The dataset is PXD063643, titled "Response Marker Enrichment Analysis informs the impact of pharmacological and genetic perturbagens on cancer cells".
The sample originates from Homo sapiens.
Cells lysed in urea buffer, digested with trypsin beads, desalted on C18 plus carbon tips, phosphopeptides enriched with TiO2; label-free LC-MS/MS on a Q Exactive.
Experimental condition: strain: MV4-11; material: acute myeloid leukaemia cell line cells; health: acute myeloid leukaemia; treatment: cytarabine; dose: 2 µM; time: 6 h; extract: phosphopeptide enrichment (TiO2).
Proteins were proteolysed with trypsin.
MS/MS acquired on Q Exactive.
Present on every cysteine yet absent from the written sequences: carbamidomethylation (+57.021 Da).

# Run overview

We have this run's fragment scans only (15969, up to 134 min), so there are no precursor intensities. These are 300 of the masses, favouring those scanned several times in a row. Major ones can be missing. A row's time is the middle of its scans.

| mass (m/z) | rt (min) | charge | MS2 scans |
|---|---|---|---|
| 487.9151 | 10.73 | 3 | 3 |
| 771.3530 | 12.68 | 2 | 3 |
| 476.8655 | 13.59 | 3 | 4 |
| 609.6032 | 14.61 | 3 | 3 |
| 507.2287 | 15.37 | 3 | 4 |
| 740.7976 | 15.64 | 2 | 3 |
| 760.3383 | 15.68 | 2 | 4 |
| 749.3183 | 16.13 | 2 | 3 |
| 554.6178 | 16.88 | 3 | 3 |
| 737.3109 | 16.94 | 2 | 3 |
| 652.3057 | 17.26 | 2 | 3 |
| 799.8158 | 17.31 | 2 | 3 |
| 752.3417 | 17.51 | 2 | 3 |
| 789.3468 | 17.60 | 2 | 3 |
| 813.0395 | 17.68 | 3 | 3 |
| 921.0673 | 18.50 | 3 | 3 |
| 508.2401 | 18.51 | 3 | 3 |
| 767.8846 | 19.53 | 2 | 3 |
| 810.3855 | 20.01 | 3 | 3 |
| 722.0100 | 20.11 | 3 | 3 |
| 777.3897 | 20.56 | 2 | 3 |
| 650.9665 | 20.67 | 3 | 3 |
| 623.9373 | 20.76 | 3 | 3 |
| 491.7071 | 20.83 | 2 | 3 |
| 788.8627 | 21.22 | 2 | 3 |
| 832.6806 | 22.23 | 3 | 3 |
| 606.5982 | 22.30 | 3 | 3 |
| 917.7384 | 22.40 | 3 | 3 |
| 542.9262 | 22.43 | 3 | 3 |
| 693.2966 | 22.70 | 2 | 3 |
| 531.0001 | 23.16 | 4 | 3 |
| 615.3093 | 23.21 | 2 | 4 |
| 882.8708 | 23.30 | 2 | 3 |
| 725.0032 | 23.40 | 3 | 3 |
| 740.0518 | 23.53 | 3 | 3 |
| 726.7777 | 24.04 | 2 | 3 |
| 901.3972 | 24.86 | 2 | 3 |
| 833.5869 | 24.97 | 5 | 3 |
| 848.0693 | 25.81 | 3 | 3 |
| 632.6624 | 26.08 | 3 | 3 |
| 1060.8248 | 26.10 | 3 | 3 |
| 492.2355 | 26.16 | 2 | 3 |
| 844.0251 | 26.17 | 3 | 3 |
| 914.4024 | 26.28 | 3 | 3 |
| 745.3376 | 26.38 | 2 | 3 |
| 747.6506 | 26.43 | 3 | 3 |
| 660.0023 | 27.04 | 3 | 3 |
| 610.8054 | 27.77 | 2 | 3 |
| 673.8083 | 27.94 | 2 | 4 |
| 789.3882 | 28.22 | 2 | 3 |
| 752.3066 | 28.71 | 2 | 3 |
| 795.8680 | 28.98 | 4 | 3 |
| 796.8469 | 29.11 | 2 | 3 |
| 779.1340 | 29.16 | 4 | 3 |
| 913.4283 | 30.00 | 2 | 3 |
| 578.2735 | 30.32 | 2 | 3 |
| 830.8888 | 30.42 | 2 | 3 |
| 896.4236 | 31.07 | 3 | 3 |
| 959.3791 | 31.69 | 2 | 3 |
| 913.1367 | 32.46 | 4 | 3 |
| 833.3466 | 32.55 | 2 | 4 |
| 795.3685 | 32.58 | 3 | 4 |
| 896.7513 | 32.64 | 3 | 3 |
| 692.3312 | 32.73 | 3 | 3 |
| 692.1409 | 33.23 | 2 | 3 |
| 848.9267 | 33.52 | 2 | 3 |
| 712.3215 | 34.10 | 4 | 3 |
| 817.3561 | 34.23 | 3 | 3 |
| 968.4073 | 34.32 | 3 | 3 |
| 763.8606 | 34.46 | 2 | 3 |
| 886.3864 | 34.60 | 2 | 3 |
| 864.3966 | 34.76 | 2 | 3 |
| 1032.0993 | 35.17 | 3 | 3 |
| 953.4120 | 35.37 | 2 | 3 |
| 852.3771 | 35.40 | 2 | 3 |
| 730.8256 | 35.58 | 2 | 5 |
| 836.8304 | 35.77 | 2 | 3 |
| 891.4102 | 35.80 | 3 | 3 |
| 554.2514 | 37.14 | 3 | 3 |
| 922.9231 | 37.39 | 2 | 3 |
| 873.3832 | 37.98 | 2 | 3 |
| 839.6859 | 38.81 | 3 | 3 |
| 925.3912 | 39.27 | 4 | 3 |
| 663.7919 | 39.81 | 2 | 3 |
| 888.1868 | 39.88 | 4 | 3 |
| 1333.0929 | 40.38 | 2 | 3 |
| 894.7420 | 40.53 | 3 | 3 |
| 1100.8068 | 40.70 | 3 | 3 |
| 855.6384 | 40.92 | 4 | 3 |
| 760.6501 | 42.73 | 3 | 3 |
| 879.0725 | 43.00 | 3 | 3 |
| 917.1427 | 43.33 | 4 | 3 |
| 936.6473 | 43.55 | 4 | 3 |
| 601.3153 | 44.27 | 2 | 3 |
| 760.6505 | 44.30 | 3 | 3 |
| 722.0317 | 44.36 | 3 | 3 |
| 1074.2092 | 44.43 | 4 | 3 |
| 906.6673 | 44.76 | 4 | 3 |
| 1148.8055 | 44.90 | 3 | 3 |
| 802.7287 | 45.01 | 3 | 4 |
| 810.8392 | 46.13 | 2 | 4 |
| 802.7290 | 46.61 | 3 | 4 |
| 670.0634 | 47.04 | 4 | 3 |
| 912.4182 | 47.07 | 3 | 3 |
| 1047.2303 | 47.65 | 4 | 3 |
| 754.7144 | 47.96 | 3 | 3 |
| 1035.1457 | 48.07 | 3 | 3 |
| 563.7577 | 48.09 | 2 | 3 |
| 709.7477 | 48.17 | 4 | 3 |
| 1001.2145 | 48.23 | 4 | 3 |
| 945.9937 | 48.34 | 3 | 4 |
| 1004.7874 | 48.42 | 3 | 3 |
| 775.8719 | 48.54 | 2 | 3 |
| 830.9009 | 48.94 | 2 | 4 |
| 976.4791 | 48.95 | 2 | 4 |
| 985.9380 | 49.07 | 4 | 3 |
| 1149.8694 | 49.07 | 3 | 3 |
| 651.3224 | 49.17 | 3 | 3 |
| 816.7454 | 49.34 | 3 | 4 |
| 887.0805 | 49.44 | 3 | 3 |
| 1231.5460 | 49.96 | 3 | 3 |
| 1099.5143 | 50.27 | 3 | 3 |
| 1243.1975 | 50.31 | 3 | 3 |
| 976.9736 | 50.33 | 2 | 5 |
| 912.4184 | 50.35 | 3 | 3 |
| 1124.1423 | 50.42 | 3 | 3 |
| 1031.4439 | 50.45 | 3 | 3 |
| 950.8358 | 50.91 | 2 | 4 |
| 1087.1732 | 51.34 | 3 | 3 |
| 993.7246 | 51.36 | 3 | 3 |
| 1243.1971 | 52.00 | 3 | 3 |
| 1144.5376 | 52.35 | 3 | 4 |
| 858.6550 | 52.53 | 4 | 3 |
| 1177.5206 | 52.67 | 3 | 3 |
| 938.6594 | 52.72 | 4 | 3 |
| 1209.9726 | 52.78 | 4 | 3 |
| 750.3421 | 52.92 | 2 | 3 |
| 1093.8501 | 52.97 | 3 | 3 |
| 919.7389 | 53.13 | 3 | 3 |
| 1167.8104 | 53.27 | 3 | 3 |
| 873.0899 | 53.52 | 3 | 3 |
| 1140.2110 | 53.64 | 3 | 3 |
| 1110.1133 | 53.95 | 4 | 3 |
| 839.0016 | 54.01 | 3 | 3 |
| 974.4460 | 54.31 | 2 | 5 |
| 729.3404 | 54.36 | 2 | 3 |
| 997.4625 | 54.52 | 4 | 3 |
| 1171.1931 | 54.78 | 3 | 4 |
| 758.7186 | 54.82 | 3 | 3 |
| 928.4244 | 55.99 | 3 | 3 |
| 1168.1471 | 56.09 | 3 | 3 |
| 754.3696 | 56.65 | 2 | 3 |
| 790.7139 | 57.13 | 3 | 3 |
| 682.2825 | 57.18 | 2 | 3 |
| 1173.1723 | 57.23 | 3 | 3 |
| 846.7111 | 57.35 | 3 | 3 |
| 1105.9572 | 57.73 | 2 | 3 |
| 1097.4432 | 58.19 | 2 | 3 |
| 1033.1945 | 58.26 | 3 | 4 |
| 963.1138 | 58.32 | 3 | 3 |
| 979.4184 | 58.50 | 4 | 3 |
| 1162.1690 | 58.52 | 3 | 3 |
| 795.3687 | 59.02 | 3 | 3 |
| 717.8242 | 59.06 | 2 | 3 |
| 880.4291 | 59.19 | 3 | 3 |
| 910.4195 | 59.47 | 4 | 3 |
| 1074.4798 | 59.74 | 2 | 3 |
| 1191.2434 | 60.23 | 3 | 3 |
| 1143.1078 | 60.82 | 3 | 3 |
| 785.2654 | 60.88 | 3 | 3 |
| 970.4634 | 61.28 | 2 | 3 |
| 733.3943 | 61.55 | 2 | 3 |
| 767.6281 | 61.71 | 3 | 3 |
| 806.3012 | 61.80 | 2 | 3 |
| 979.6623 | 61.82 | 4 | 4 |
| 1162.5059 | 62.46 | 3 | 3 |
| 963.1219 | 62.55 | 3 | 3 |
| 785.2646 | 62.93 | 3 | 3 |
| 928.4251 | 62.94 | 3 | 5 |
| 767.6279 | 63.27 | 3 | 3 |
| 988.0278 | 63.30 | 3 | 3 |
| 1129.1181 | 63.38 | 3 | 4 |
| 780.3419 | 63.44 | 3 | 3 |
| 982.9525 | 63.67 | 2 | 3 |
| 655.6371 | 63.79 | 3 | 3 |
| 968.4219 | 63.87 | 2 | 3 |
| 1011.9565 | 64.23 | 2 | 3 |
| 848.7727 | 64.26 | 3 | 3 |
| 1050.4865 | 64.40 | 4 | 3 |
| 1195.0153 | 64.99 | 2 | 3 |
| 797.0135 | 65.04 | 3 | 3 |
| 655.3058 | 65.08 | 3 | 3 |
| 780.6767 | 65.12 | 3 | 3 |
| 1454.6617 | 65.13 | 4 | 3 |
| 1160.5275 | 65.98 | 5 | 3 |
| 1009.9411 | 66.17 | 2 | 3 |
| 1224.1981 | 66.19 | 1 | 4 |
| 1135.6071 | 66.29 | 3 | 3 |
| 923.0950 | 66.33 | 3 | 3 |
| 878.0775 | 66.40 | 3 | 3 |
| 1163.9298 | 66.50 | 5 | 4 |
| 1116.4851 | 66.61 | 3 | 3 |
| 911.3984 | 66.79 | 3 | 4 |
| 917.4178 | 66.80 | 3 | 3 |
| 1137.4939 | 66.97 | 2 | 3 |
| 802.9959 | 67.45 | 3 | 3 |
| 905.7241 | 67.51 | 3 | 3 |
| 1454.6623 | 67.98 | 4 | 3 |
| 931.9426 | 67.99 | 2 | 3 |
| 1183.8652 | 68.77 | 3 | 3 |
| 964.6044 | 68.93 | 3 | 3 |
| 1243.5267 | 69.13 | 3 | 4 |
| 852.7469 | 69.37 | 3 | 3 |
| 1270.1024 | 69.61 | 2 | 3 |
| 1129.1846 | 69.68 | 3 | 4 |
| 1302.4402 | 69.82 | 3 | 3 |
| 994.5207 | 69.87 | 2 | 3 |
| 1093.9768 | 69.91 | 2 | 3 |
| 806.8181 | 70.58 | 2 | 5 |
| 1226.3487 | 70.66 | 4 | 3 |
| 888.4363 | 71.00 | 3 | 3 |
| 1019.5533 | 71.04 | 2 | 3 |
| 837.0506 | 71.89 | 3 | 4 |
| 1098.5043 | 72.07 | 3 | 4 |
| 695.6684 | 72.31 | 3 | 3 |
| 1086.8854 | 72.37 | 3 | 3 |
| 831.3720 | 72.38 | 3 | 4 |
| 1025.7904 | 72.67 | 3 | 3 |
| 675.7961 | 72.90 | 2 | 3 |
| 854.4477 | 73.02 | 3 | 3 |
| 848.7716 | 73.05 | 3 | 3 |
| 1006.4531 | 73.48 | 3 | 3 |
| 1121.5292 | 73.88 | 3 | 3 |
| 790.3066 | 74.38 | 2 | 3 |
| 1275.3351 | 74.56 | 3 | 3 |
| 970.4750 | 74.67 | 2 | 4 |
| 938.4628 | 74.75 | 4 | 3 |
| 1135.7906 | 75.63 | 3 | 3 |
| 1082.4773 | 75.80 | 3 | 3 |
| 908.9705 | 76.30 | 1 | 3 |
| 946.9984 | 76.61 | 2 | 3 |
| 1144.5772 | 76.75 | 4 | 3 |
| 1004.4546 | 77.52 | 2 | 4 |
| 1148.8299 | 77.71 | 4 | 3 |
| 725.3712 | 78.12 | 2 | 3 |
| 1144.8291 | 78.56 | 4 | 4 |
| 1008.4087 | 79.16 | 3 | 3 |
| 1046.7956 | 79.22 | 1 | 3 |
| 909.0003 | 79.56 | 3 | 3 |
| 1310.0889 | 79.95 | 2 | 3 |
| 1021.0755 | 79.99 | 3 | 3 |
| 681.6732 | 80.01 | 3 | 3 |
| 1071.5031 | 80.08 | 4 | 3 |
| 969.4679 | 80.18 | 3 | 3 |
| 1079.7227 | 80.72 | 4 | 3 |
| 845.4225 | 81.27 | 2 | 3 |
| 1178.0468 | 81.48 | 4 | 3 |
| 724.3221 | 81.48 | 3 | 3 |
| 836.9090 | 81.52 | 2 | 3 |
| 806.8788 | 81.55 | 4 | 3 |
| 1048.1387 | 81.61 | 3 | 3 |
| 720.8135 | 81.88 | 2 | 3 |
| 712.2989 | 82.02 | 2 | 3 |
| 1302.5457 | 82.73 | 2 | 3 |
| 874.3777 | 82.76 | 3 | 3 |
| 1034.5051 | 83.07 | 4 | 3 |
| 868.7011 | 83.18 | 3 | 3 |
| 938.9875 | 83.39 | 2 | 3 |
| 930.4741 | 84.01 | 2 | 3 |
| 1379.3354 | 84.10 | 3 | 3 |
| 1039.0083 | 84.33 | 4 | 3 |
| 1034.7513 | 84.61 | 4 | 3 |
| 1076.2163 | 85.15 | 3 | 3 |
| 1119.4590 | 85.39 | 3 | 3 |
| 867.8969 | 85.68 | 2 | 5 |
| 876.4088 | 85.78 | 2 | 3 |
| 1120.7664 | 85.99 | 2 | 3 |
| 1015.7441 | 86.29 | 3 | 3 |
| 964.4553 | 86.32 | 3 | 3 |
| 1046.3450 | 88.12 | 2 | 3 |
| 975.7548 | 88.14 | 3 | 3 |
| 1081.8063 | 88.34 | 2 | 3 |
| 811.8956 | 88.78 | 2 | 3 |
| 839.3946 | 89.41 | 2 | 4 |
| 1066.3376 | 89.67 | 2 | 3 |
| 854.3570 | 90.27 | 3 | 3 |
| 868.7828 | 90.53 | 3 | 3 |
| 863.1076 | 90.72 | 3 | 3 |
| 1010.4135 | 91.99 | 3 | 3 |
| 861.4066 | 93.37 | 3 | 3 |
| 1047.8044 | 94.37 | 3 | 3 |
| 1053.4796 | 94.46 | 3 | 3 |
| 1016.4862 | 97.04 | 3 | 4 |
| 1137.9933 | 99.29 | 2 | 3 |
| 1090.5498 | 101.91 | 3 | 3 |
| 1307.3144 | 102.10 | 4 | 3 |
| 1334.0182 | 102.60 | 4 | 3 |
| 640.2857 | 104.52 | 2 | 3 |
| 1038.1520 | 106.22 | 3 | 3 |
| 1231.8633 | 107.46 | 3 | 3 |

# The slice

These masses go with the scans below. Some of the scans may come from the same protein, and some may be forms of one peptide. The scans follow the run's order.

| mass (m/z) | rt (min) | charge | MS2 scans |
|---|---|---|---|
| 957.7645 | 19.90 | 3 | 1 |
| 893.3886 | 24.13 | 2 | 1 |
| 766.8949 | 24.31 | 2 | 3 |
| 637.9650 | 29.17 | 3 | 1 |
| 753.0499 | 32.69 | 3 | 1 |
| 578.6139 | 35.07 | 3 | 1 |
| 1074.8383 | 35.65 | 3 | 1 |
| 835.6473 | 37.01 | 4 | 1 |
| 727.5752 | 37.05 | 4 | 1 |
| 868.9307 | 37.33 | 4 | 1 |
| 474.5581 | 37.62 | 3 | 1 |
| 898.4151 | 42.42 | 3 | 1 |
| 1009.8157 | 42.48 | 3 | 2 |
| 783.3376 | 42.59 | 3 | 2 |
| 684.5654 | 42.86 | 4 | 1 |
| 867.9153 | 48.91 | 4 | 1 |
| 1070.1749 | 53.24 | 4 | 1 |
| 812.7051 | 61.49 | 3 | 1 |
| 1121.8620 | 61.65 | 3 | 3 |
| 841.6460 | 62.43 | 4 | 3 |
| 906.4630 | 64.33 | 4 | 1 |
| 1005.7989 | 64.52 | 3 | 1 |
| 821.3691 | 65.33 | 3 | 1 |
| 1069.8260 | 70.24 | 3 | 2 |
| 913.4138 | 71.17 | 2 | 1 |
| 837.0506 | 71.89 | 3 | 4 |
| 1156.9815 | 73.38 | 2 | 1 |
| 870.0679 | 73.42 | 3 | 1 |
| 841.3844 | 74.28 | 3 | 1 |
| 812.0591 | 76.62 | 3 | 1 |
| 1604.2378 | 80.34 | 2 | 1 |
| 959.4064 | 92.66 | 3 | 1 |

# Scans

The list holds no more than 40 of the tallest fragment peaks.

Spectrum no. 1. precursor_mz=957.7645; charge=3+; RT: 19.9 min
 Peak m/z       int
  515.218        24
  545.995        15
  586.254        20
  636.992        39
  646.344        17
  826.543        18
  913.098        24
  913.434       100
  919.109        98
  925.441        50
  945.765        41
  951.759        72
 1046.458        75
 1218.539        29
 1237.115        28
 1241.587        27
Annotated peaks: y6 at 646.344; y17 2+ at 913.434; b5 at 515.218; b6 at 586.254; b10 at 1046.458; precursor-H2O 3+ at 951.759
Match: RGEGDAPFSEPGTTSTQRPSS(ph)PETATK (30%); alternatively RGEGDAPFSEPGTTSTQRPS(ph)SPETATK (10%); alternatively RGEGDAPFSEPGTTS(ph)TQRPSSPETATK (5%)
Too few site-determining ions to place the modification firmly.
Protein: Serine/arginine repetitive matrix protein 2 (SRRM2, Q9UQ35), if the peptide is right

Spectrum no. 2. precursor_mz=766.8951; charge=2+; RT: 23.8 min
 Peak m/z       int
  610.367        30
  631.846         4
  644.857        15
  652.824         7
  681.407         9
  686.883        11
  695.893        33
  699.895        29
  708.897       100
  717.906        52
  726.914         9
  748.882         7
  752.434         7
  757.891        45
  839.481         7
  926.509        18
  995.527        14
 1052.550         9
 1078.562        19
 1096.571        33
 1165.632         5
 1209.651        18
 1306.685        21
Annotated peaks: y5 at 610.367; y6 at 681.407; y7 at 752.434; y8 at 839.481; y9 at 926.509; b12 2+ at 652.824; y10-H3PO4 at 995.527; y11-H3PO4 at 1096.571; y12-H3PO4 at 1209.651; precursor-H3PO4 2+ at 717.906; precursor-H2O 2+ at 757.891
Match: KPLTS(ph)SSAAPQRPI (90%); alternatively KPLT(ph)SSSAAPQRPI (5%)
Too few site-determining ions to place the modification firmly.
Protein: Microtubule-associated protein RP/EB family member 1 (MAPRE1, Q15691)

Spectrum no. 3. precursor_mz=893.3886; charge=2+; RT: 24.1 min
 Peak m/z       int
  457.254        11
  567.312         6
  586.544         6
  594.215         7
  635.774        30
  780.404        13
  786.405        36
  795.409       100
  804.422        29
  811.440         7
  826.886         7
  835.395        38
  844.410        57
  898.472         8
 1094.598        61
Annotated peaks: y4 at 457.254; y8 at 811.440; y9 at 898.472; y11 at 1094.598; b5-H3PO4 at 594.215; precursor-H3PO4 2+ at 844.410
Match: RNSS(ph)S(ph)PVSPASVPGQR (40%); alternatively RNS(ph)SS(ph)PVSPASVPGQR (40%)
Too few site-determining ions to place the modification firmly.
Protein: Probable E3 ubiquitin-protein ligase IRF2BPL (IRF2BPL, Q9H1B7)

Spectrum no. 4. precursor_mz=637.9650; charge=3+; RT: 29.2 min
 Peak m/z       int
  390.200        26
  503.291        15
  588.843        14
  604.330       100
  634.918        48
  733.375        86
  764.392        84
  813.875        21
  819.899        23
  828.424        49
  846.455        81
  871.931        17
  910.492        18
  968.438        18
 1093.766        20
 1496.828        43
Annotated peaks: y4 at 390.200; y5 at 503.291; y6 at 604.330; y7 at 733.375; y8 at 846.455; y15-H3PO4 2+ at 764.392; y16-H3PO4 2+ at 828.424; y17-H3PO4 2+ at 871.931; b10-H3PO4 at 968.438
Match: ASQSRPNS(ph)SALETLGGEK (40%); alternatively ASQSRPNSS(ph)ALETLGGEK (30%); alternatively ASQS(ph)RPNSSALETLGGEK (15%)
Too few site-determining ions to place the modification firmly.
Protein: Serine/threonine-protein kinase 10 (STK10, O94804)

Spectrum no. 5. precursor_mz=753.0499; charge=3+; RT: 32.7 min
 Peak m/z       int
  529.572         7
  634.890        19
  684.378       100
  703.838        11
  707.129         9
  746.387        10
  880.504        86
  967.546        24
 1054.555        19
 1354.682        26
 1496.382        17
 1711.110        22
Annotated peaks: y6 at 684.378; y8 at 880.504; y9 at 967.546; y10 at 1054.555
Match: RLPS(ph)KELPDSSSPVPANNIR (30%); alternatively RLPSKELPDS(ph)SSPVPANNIR (20%)
Too few site-determining ions to place the modification firmly.
Protein: Poly(A) polymerase gamma (PAPOLG, Q9BWT3), if the peptide is right

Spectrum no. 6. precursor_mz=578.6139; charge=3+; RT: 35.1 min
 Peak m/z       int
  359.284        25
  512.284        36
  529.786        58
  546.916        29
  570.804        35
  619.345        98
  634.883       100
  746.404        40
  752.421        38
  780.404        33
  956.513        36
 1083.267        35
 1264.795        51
Annotated peaks: y5 at 512.284; y7 at 746.404; y9 at 956.513; y11 2+ at 570.804; y12 2+ at 619.345
Match: TLS(ph)DPPSPLPHGPPNK (50%); alternatively T(ph)LSDPPSPLPHGPPNK (40%)
Too few site-determining ions to place the modification firmly.
Protein: Arf-GAP with SH3 domain, ANK repeat and PH domain-containing protein 1 (ASAP1, Q9ULH1)

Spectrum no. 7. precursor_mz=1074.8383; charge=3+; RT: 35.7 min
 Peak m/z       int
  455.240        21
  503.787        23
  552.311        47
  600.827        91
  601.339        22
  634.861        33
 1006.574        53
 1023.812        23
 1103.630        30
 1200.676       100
Annotated peaks: -
Match: unknown

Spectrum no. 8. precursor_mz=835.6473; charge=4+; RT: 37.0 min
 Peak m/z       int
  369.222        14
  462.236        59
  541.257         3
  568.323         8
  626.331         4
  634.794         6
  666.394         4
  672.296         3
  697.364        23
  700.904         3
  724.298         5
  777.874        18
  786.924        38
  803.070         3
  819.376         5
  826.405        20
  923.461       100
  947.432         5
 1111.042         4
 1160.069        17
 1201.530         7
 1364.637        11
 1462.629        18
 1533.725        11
Annotated peaks: y3 at 369.222; y5 at 568.323; y6 at 697.364; y7 at 826.405; y8 at 923.461; y8 2+ at 462.236; y18 2+ at 947.432; b25-H3PO4 2+ at 1160.069
Match: GTEPSPGGTPQPSRPVS(ph)PAGPPEGVPEEAQPPR (25%); alternatively GTEPS(ph)PGGTPQPSRPVSPAGPPEGVPEEAQPPR (20%); alternatively GTEPSPGGT(ph)PQPSRPVSPAGPPEGVPEEAQPPR (10%)
Too few site-determining ions to place the modification firmly.
Protein: B-cell CLL/lymphoma 7 protein family member C (BCL7C, Q8WUZ0), if the peptide is right

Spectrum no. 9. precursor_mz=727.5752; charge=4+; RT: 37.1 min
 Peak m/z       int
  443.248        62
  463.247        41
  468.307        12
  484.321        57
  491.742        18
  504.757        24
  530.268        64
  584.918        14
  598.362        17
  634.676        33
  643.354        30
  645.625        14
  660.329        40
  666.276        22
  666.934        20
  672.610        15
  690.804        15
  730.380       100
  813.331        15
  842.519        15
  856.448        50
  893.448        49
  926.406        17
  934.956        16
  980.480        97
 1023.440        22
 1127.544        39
Annotated peaks: y5 at 530.268; y6 at 643.354; y7 at 730.380; y8 at 893.448; y9 at 980.480; y10 at 1127.544; b14-H2O 2+ at 813.331
Match: LNLS(ph)HSETNVHDESHFSYSLSPGNR (35%); alternatively LNLSHS(ph)ETNVHDESHFSYSLSPGNR (25%); alternatively LNLSHSET(ph)NVHDESHFSYSLSPGNR (15%); alternatively LNLSHSETNVHDES(ph)HFSYSLSPGNR (10%)
Too few site-determining ions to place the modification firmly.
Protein: Inactive tyrosine-protein kinase PRAG1 (PRAG1, Q86YV5)

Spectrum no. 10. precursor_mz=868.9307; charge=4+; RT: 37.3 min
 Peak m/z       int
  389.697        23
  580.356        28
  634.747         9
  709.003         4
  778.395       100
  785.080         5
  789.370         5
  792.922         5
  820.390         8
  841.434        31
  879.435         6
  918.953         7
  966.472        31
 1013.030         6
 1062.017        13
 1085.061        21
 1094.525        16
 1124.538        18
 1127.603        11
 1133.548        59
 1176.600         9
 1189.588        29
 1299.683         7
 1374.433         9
Annotated peaks: y8 at 778.395; y8 2+ at 389.697; y9 at 879.435; y10 at 966.472; y11 at 1094.525; b16 2+ at 918.953; b21 2+ at 1133.548; y12-H2O at 1189.588; b5-H3PO4 at 580.356; b14-H3PO4 2+ at 792.922; b21-H2O 2+ at 1124.538
Match: LLRQS(ph)PPLPGREEEPGLGDSGIQSTPGSGHAPR (90%)
Protein: Palmitoyltransferase ZDHHC5 (ZDHHC5, Q9C0B5)

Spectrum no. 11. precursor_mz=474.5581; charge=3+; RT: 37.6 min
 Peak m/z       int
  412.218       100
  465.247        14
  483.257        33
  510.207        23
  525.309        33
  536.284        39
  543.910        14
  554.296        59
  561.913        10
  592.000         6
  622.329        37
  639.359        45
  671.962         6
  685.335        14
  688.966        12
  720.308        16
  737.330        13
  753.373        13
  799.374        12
Annotated peaks: y4 at 510.207; y6 at 737.330; b5 at 412.218; b6 at 483.257; b7 at 554.296; b8 at 685.335; b9 at 799.374; y5-H3PO4 at 525.309; y6-H3PO4 at 639.359; y6-NH3 at 720.308; b6-H2O at 465.247; b7-H2O at 536.284
Match: TPAAAAAMNLAS(ph)PR (90%)
Protein: Serine/arginine repetitive matrix protein 2 (SRRM2, Q9UQ35)

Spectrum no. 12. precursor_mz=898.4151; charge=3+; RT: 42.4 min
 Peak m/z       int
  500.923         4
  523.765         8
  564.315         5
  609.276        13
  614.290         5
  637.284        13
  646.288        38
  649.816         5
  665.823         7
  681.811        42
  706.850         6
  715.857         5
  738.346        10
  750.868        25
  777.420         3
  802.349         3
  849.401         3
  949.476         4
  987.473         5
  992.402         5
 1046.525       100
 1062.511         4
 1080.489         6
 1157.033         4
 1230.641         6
Annotated peaks: -
Match: unknown

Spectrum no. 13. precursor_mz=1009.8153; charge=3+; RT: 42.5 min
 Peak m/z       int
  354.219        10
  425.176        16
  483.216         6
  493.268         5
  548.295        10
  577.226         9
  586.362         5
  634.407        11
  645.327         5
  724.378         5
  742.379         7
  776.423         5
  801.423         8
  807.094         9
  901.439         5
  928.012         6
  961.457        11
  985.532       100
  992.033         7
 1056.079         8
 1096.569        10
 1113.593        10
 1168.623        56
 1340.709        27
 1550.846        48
Annotated peaks: y5 at 586.362; y9 at 985.532; y9 2+ at 493.268; y10 at 1113.593; y13 at 1340.709; y15 at 1550.846; y10-NH3 at 1096.569; y10-H2O 2+ at 548.295; internal-PQQE at 483.216
Match: (pyro)-QTDPST(ph)PQQESSKPLGGIQPSSQTIQPK (25%); alternatively (pyro)-QTDPSTPQQES(ph)SKPLGGIQPSSQTIQPK (10%); alternatively (pyro)-QTDPS(ph)TPQQESSKPLGGIQPSSQTIQPK (10%); alternatively (pyro)-QTDPSTPQQESS(ph)KPLGGIQPSSQTIQPK (5%)
Too few site-determining ions to place the modification firmly.
Protein: Cyclin-dependent kinase 13 (CDK13, Q14004), if the peptide is right

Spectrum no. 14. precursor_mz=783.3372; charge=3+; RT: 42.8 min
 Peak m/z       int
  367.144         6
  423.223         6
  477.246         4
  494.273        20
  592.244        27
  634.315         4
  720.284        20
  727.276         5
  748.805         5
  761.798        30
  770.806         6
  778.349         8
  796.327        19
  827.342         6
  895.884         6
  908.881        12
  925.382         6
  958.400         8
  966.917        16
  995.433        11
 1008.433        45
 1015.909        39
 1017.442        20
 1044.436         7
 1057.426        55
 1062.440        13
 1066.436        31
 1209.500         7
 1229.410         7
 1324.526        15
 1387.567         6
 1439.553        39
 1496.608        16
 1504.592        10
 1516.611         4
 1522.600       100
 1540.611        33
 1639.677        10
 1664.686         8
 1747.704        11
Annotated peaks: b3 at 367.144; b5 at 592.244; b12 at 1387.567; b13 at 1516.611; b14 2+ at 827.342; b16 2+ at 958.400; b17 2+ at 1015.909; b18 2+ at 1066.436; b5-H3PO4 at 494.273; b14-H3PO4 2+ at 778.349; b17-H3PO4 2+ at 966.917; b18-H3PO4 2+ at 1017.442; b18-H2O 2+ at 1057.426; internal-PPVE at 423.223
Match: AKS(ph)PQPPVEEEDEHFDDTVV (90%)
Protein: Heterogeneous nuclear ribonucleoprotein U (HNRNPU, Q00839)

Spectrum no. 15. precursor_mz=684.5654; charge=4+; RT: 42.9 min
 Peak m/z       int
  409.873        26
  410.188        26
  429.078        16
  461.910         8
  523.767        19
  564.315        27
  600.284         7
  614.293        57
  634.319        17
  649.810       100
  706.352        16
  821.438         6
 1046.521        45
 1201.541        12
Annotated peaks: -
Match: no peptide assigned

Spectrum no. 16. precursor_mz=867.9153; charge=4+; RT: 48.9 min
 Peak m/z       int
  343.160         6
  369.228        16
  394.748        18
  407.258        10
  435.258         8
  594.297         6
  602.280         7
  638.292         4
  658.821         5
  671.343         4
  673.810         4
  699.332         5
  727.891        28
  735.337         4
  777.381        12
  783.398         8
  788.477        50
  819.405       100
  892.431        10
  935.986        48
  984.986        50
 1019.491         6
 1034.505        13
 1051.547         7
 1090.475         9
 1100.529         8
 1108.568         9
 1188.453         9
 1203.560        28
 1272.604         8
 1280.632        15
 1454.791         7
Annotated peaks: y3 at 369.228; y7 at 788.477; y7 2+ at 394.748; y17 2+ at 984.986; y18 2+ at 1034.505; b7 at 699.332; y13-H3PO4 at 1454.791; y13-H3PO4 2+ at 727.891; y17-H3PO4 2+ at 935.986; a7 at 671.343; internal-VNE at 343.160
Match: IADGVNEINTENMVSSIEPEKQDS(ph)PPPKPPR (60%)
Protein: Tyrosine-protein phosphatase non-receptor type 12 (PTPN12, Q05209), if the peptide is right

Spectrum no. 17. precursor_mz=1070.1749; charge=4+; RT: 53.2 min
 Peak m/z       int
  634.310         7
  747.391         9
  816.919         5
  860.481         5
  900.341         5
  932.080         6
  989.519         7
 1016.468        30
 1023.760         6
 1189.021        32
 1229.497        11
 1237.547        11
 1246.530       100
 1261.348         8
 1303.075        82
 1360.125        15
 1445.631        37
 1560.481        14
Annotated peaks: y5 at 634.310; y6 at 747.391; y7 at 860.481; y8 at 989.519; y17 2+ at 1016.468; y20 2+ at 1189.021; y21 2+ at 1246.530; y22 2+ at 1303.075; y25 2+ at 1445.631; b15 at 1560.481; y21-H2O 2+ at 1237.547
Match: MESEGGADDS(ph)AEEGDLLDDDDNEDRGDDQLELIKDDEK (45%); alternatively MES(ph)EGGADDSAEEGDLLDDDDNEDRGDDQLELIKDDEK (45%)
Too few site-determining ions to place the modification firmly.
Protein: Heterogeneous nuclear ribonucleoproteins C1/C2 (HNRNPC, P07910)

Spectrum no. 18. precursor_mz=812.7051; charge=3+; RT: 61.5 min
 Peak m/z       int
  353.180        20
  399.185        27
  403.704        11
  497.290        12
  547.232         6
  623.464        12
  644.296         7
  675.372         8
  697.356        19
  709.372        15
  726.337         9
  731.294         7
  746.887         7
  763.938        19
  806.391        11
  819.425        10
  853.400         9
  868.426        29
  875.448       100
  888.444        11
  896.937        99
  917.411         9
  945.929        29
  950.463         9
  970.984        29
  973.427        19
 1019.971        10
Annotated peaks: y4 at 497.290; y6 at 709.372; y8 at 973.427; y12 2+ at 644.296; y16 2+ at 853.400; y18 2+ at 917.411; y19 2+ at 945.929; b4 at 399.185; y8-H3PO4 at 875.448; y14-H3PO4 2+ at 697.356; y15-H3PO4 2+ at 746.887; y18-H3PO4 2+ at 868.426; y19-H3PO4 2+ at 896.937
Match: (pyro)-QSSIFGGADVGFSGGIPS(ph)PDKGHR (90%)
Protein: UV radiation resistance-associated gene protein (UVRAG, Q9P2Y5)

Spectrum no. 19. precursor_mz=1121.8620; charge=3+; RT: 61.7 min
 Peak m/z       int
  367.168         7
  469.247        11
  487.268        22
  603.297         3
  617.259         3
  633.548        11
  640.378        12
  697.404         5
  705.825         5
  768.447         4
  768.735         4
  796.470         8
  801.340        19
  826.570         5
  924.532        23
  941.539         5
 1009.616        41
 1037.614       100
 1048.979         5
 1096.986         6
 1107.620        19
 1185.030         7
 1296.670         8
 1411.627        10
Annotated peaks: -
Match: unknown

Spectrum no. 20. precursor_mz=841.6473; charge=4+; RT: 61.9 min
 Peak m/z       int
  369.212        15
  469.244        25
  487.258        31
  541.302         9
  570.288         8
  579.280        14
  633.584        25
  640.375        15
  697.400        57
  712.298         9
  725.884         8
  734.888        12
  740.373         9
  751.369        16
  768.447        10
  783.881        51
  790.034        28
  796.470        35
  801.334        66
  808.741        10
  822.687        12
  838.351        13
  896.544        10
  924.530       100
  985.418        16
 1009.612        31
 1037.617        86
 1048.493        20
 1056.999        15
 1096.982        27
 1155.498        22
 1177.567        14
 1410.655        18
Annotated peaks: y5 at 487.258; b6 at 640.375; b7 at 697.400; b8 at 796.470; b9 at 924.530; b10 at 1037.617; y5-H2O at 469.244; y8-H3PO4 at 838.351; y9-H3PO4 at 985.418; y14-H3PO4 at 1410.655; a10 at 1009.612
Match: RVVLGDGVQLPPGDYSTTPGGTLFS(ph)TT(ph)PGGTR (40%); alternatively RVVLGDGVQLPPGDYSTTPGGTLFST(ph)T(ph)PGGTR (20%); alternatively RVVLGDGVQLPPGDYSTTPGGTLFS(ph)T(ph)TPGGTR (10%); alternatively RVVLGDGVQLPPGDYSTTPGGTLFSTT(ph)PGGT(ph)R (5%)
Too few site-determining ions to place the modification firmly.
Protein: Eukaryotic translation initiation factor 4E-binding protein 1 (EIF4EBP1, Q13541), if the peptide is right

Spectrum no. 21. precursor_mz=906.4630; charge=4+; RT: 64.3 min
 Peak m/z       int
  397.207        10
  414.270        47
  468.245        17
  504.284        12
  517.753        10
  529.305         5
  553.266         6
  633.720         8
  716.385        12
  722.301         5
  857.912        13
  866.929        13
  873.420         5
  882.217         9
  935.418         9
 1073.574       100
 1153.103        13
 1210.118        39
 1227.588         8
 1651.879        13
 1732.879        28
Annotated peaks: y4 at 414.270; y5 at 529.305; y20 2+ at 1073.574; y23 2+ at 1210.118; b9 at 935.418; b10 2+ at 517.753; b11 2+ at 553.266; y16-NH3 at 1732.879; b11-H3PO4 2+ at 504.284; internal-APEV at 397.207
Match: S(ph)PSSKPSLAVAVDSAPEVAVKEDLETGVHLDPAVK (30%); alternatively SPSSKPS(ph)LAVAVDSAPEVAVKEDLETGVHLDPAVK (10%); alternatively SPSS(ph)KPSLAVAVDSAPEVAVKEDLETGVHLDPAVK (10%); alternatively SPS(ph)SKPSLAVAVDSAPEVAVKEDLETGVHLDPAVK (10%)
Too few site-determining ions to place the modification firmly.
Protein: Pre-mRNA-processing factor 17 (CDC40, O60508), if the peptide is right

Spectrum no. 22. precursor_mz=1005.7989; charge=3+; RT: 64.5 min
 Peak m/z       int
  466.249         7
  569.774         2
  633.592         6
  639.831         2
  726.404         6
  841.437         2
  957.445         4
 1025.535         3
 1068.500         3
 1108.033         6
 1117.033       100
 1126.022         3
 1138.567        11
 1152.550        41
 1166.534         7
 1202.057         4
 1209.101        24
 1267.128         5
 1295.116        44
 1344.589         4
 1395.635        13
Annotated peaks: y4 at 466.249; y6 at 726.404; y7 at 841.437; y10 at 1138.567; y12 at 1395.635; b11 at 1025.535; b23 2+ at 1202.057; y19-H3PO4 2+ at 1068.500; y20-H3PO4 2+ at 1117.033; y21-H3PO4 2+ at 1152.550; y22-H3PO4 2+ at 1209.101; y24-H3PO4 2+ at 1295.116
Match: GSALGDLAPSRPPSFS(ph)PCPAEDLFPGHR (75%); alternatively GSALGDLAPSRPPS(ph)FSPCPAEDLFPGHR (15%)
Too few site-determining ions to place the modification firmly.
Protein: Leucine-rich repeat and calponin homology domain-containing protein 4 (LRCH4, O75427)

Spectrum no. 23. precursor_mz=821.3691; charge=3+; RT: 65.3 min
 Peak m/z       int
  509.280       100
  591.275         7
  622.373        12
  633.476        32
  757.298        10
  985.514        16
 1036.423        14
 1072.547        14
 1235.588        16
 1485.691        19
Annotated peaks: y4 at 509.280; y5 at 622.373; y8 at 985.514; y9 at 1072.547
Match: LSIFDANES(ph)GFESYEALPQHK (30%); alternatively LS(ph)IFDANESGFESYEALPQHK (25%)
Too few site-determining ions to place the modification firmly.
Protein: DNA (cytosine-5)-methyltransferase 1 (DNMT1, P26358), if the peptide is right

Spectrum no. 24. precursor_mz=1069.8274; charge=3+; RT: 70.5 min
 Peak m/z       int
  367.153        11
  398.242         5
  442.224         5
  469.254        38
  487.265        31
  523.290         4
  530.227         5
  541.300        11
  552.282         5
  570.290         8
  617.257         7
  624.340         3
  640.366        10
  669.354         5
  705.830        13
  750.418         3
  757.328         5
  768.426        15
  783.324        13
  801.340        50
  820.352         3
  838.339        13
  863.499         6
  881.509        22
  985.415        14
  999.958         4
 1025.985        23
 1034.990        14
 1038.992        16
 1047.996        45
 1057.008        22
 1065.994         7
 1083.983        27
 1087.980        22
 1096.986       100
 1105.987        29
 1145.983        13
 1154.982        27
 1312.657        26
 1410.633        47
Annotated peaks: y5 at 487.265; b6 at 541.300; b7 at 640.366; b8 at 768.426; b9 at 881.509; y5-H2O at 469.254; y8-H3PO4 at 838.339; y9-H3PO4 at 985.415; y14-H3PO4 at 1410.633; y14-H3PO4 2+ at 705.830; y22-H2O 2+ at 1154.982; b6-H2O at 523.290; b8-H2O at 750.418; b9-H2O at 863.499; internal-GVQL at 398.242; internal-PPGDY at 530.227; internal-PPGDYS at 617.257
Match: VVLGDGVQLPPGDYSTTPGGTLFS(ph)TT(ph)PGGTR (45%); alternatively VVLGDGVQLPPGDYSTTPGGTLFST(ph)T(ph)PGGTR (15%); alternatively VVLGDGVQLPPGDYSTTPGGTLFS(ph)TTPGGT(ph)R (10%); alternatively VVLGDGVQLPPGDYSTTPGGTLFS(ph)T(ph)TPGGTR (10%)
Too few site-determining ions to place the modification firmly.
Protein: Eukaryotic translation initiation factor 4E-binding protein 1 (EIF4EBP1, Q13541), if the peptide is right

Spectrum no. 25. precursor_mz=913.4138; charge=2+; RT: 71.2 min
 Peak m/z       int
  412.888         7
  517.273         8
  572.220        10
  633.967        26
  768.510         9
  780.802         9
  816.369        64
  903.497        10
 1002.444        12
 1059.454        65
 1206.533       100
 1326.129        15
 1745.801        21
Annotated peaks: y6 at 816.369; y8 at 1002.444; y9 at 1059.454; y10 at 1206.533
Match: SAFSNLFGGEPLSY(ph)TR (75%); alternatively SAFSNLFGGEPLS(ph)YTR (5%)
Too few site-determining ions to place the modification firmly.
Protein: Transferrin receptor protein 1 (TFRC, P02786)

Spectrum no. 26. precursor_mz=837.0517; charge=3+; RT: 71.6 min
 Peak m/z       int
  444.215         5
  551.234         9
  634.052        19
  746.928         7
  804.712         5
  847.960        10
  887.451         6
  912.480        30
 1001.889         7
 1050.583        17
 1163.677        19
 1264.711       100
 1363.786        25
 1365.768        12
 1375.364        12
Annotated peaks: y8 at 1050.583; y9 at 1163.677; y10 at 1264.711; y11 at 1363.786; y15 2+ at 887.451
Match: SMDSSDLS(ph)DGAVTLQEYLELKK (25%); alternatively SMDS(ph)SDLSDGAVTLQEYLELKK (15%); alternatively SMDSS(ph)DLSDGAVTLQEYLELKK (15%); alternatively S(ph)MDSSDLSDGAVTLQEYLELKK (10%)
Too few site-determining ions to place the modification firmly.
Protein: ARF GTPase-activating protein GIT1 (GIT1, Q9Y2X7), if the peptide is right

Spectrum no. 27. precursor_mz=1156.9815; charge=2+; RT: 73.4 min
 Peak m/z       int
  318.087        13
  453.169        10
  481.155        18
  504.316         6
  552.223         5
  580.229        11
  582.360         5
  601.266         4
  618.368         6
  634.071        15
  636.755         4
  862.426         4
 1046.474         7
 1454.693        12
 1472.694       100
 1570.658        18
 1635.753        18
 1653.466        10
Annotated peaks: y4 at 504.316; y7 at 862.426; y13 at 1570.658; b4 at 481.155; b5 at 580.229; y9-H3PO4 at 1046.474; y13-H3PO4 at 1472.694; y14-H3PO4 at 1635.753
Match: DSDYVYPSLES(ph)DEDNPIFK (75%); alternatively DSDYVYPS(ph)LESDEDNPIFK (10%)
Too few site-determining ions to place the modification firmly.
Protein: Lysine-specific demethylase PHF2 (PHF2, O75151)

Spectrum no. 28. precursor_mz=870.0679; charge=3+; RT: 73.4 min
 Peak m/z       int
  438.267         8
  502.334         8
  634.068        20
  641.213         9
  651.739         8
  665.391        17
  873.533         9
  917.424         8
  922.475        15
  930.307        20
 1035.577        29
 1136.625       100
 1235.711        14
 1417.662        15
Annotated peaks: y5 at 665.391; y8 at 1035.577; y9 at 1136.625; b5 at 641.213; b8 at 930.307; b12 2+ at 651.739
Match: ARS(ph)MDSSDLSDGAVTLQEYLELK (65%); alternatively ARSMDS(ph)SDLSDGAVTLQEYLELK (10%); alternatively ARSMDSS(ph)DLSDGAVTLQEYLELK (10%)
Too few site-determining ions to place the modification firmly.
Protein: ARF GTPase-activating protein GIT1 (GIT1, Q9Y2X7)

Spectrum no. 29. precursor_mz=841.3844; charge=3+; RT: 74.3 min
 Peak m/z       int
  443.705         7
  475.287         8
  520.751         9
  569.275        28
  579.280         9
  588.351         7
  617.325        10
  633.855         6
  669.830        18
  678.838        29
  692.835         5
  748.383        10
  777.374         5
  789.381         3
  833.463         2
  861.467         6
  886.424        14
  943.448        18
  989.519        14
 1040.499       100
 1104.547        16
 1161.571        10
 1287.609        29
Annotated peaks: y5 at 617.325; y7 at 789.381; y8 at 886.424; y9 at 943.448; y10 at 1040.499; y10 2+ at 520.751; y11 2+ at 569.275; b5 at 588.351; b6 at 748.383; b7 at 861.467; b8 at 989.519; b9 at 1104.547; b10 at 1161.571; b12-H3PO4 at 1287.609; b13-H3PO4 2+ at 692.835; a7 at 833.463
Match: (pyro)-QLLHLCLQDGGS(ph)PPGPGDLAEER (99%)
Protein: Signal-induced proliferation-associated protein 1 (SIPA1, Q96FS4)

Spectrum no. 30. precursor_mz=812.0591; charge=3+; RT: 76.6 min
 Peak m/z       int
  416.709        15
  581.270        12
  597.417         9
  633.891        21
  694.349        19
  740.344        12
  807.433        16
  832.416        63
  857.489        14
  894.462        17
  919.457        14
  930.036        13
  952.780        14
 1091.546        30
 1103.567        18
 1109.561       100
Annotated peaks: y4 at 581.270; y5 at 694.349; y6 at 807.433; y7 at 894.462; y9 at 1109.561; y9-H2O at 1091.546
Match: T(ph)PSLPAVDTSYINTSLIQDYR (40%); alternatively TPSLPAVDTS(ph)YINTSLIQDYR (15%); alternatively TPS(ph)LPAVDTSYINTSLIQDYR (15%); alternatively TPSLPAVDTSY(ph)INTSLIQDYR (10%)
Too few site-determining ions to place the modification firmly.
Protein: E3 SUMO-protein ligase PIAS1 (PIAS1, O75925), if the peptide is right

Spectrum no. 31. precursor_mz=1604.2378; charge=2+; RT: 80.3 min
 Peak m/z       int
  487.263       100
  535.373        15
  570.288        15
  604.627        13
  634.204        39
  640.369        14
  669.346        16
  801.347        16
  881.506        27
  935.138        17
Annotated peaks: -
Match: no confident match

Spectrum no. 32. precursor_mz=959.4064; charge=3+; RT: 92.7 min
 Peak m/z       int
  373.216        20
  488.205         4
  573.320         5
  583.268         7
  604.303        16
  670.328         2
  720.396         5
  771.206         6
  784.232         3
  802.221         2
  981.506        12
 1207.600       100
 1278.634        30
Annotated peaks: y5 at 573.320; y6 at 720.396; y8 at 981.506; y10 at 1207.600; y10 2+ at 604.303; y11 at 1278.634; b5-NH3 at 583.268
Match: QITQEEDDS(ph)DEEVAPENFFSLPEK (45%); alternatively QIT(ph)QEEDDSDEEVAPENFFSLPEK (10%)
Too few site-determining ions to place the modification firmly.
Protein: Proline-rich protein PRCC (PRCC, Q92733), if the peptide is right

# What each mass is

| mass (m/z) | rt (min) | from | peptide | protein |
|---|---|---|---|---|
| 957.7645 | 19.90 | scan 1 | RGEGDAPFSEPGTTSTQRPSS(ph)PETATK (only a guess) | SRRM2, if the peptide is right |
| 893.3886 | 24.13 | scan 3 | RNSS(ph)S(ph)PVSPASVPGQR (site uncertain) | IRF2BPL |
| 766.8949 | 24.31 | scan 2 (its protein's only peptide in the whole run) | KPLTS(ph)SSAAPQRPI (site uncertain) | MAPRE1 (rests on one peptide) |
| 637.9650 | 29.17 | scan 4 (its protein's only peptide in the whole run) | ASQSRPNS(ph)SALETLGGEK (site uncertain) | STK10 (rests on one peptide) |
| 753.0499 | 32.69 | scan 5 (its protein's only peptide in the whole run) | RLPS(ph)KELPDSSSPVPANNIR (only a guess) | PAPOLG, if the peptide is right (rests on one peptide) |
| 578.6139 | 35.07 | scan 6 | TLS(ph)DPPSPLPHGPPNK (site uncertain) | ASAP1 |
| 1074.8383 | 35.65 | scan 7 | not assigned | - |
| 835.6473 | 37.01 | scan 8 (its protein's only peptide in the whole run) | GTEPSPGGTPQPSRPVS(ph)PAGPPEGVPEEAQPPR (only a guess) | BCL7C, if the peptide is right (rests on one peptide) |
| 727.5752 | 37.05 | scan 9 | LNLS(ph)HSETNVHDESHFSYSLSPGNR (site uncertain) | PRAG1 |
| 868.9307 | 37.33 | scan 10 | LLRQS(ph)PPLPGREEEPGLGDSGIQSTPGSGHAPR | ZDHHC5 |
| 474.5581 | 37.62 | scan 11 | TPAAAAAMNLAS(ph)PR | SRRM2 |
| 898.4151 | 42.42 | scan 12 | not assigned | - |
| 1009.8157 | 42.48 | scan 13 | (pyro)-QTDPST(ph)PQQESSKPLGGIQPSSQTIQPK (only a guess) | CDK13, if the peptide is right |
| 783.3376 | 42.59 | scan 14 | AKS(ph)PQPPVEEEDEHFDDTVV | HNRNPU |
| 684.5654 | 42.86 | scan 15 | not assigned | - |
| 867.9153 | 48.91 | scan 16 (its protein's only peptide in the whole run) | IADGVNEINTENMVSSIEPEKQDS(ph)PPPKPPR (uncertain) | PTPN12, if the peptide is right (rests on one peptide) |
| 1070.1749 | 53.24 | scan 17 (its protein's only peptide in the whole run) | MESEGGADDS(ph)AEEGDLLDDDDNEDRGDDQLELIKDDEK (site uncertain) | HNRNPC (rests on one peptide) |
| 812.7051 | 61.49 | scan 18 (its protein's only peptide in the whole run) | (pyro)-QSSIFGGADVGFSGGIPS(ph)PDKGHR | UVRAG (rests on one peptide) |
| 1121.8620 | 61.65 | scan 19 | not assigned | - |
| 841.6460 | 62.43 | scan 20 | RVVLGDGVQLPPGDYSTTPGGTLFS(ph)TT(ph)PGGTR (only a guess) | EIF4EBP1, if the peptide is right |
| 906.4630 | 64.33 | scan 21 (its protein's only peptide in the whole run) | S(ph)PSSKPSLAVAVDSAPEVAVKEDLETGVHLDPAVK (only a guess) | CDC40, if the peptide is right (rests on one peptide) |
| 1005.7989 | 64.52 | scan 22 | GSALGDLAPSRPPSFS(ph)PCPAEDLFPGHR (site uncertain) | LRCH4 |
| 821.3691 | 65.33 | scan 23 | LSIFDANES(ph)GFESYEALPQHK (only a guess) | DNMT1, if the peptide is right |
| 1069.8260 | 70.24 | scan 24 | VVLGDGVQLPPGDYSTTPGGTLFS(ph)TT(ph)PGGTR (only a guess) | EIF4EBP1, if the peptide is right |
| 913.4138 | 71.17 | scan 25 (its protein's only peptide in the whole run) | SAFSNLFGGEPLSY(ph)TR (site uncertain) | TFRC (rests on one peptide) |
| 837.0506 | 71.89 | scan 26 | SMDSSDLS(ph)DGAVTLQEYLELKK (only a guess) | GIT1, if the peptide is right |
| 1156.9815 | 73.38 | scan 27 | DSDYVYPSLES(ph)DEDNPIFK (site uncertain) | PHF2 |
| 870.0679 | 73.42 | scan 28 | ARS(ph)MDSSDLSDGAVTLQEYLELK (site uncertain) | GIT1 |
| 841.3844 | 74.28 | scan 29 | (pyro)-QLLHLCLQDGGS(ph)PPGPGDLAEER | SIPA1 |
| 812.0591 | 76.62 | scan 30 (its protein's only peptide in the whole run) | T(ph)PSLPAVDTSYINTSLIQDYR (only a guess) | PIAS1, if the peptide is right (rests on one peptide) |
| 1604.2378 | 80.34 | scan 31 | not assigned | - |
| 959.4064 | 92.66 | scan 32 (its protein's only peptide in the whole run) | QITQEEDDS(ph)DEEVAPENFFSLPEK (only a guess) | PRCC, if the peptide is right (rests on one peptide) |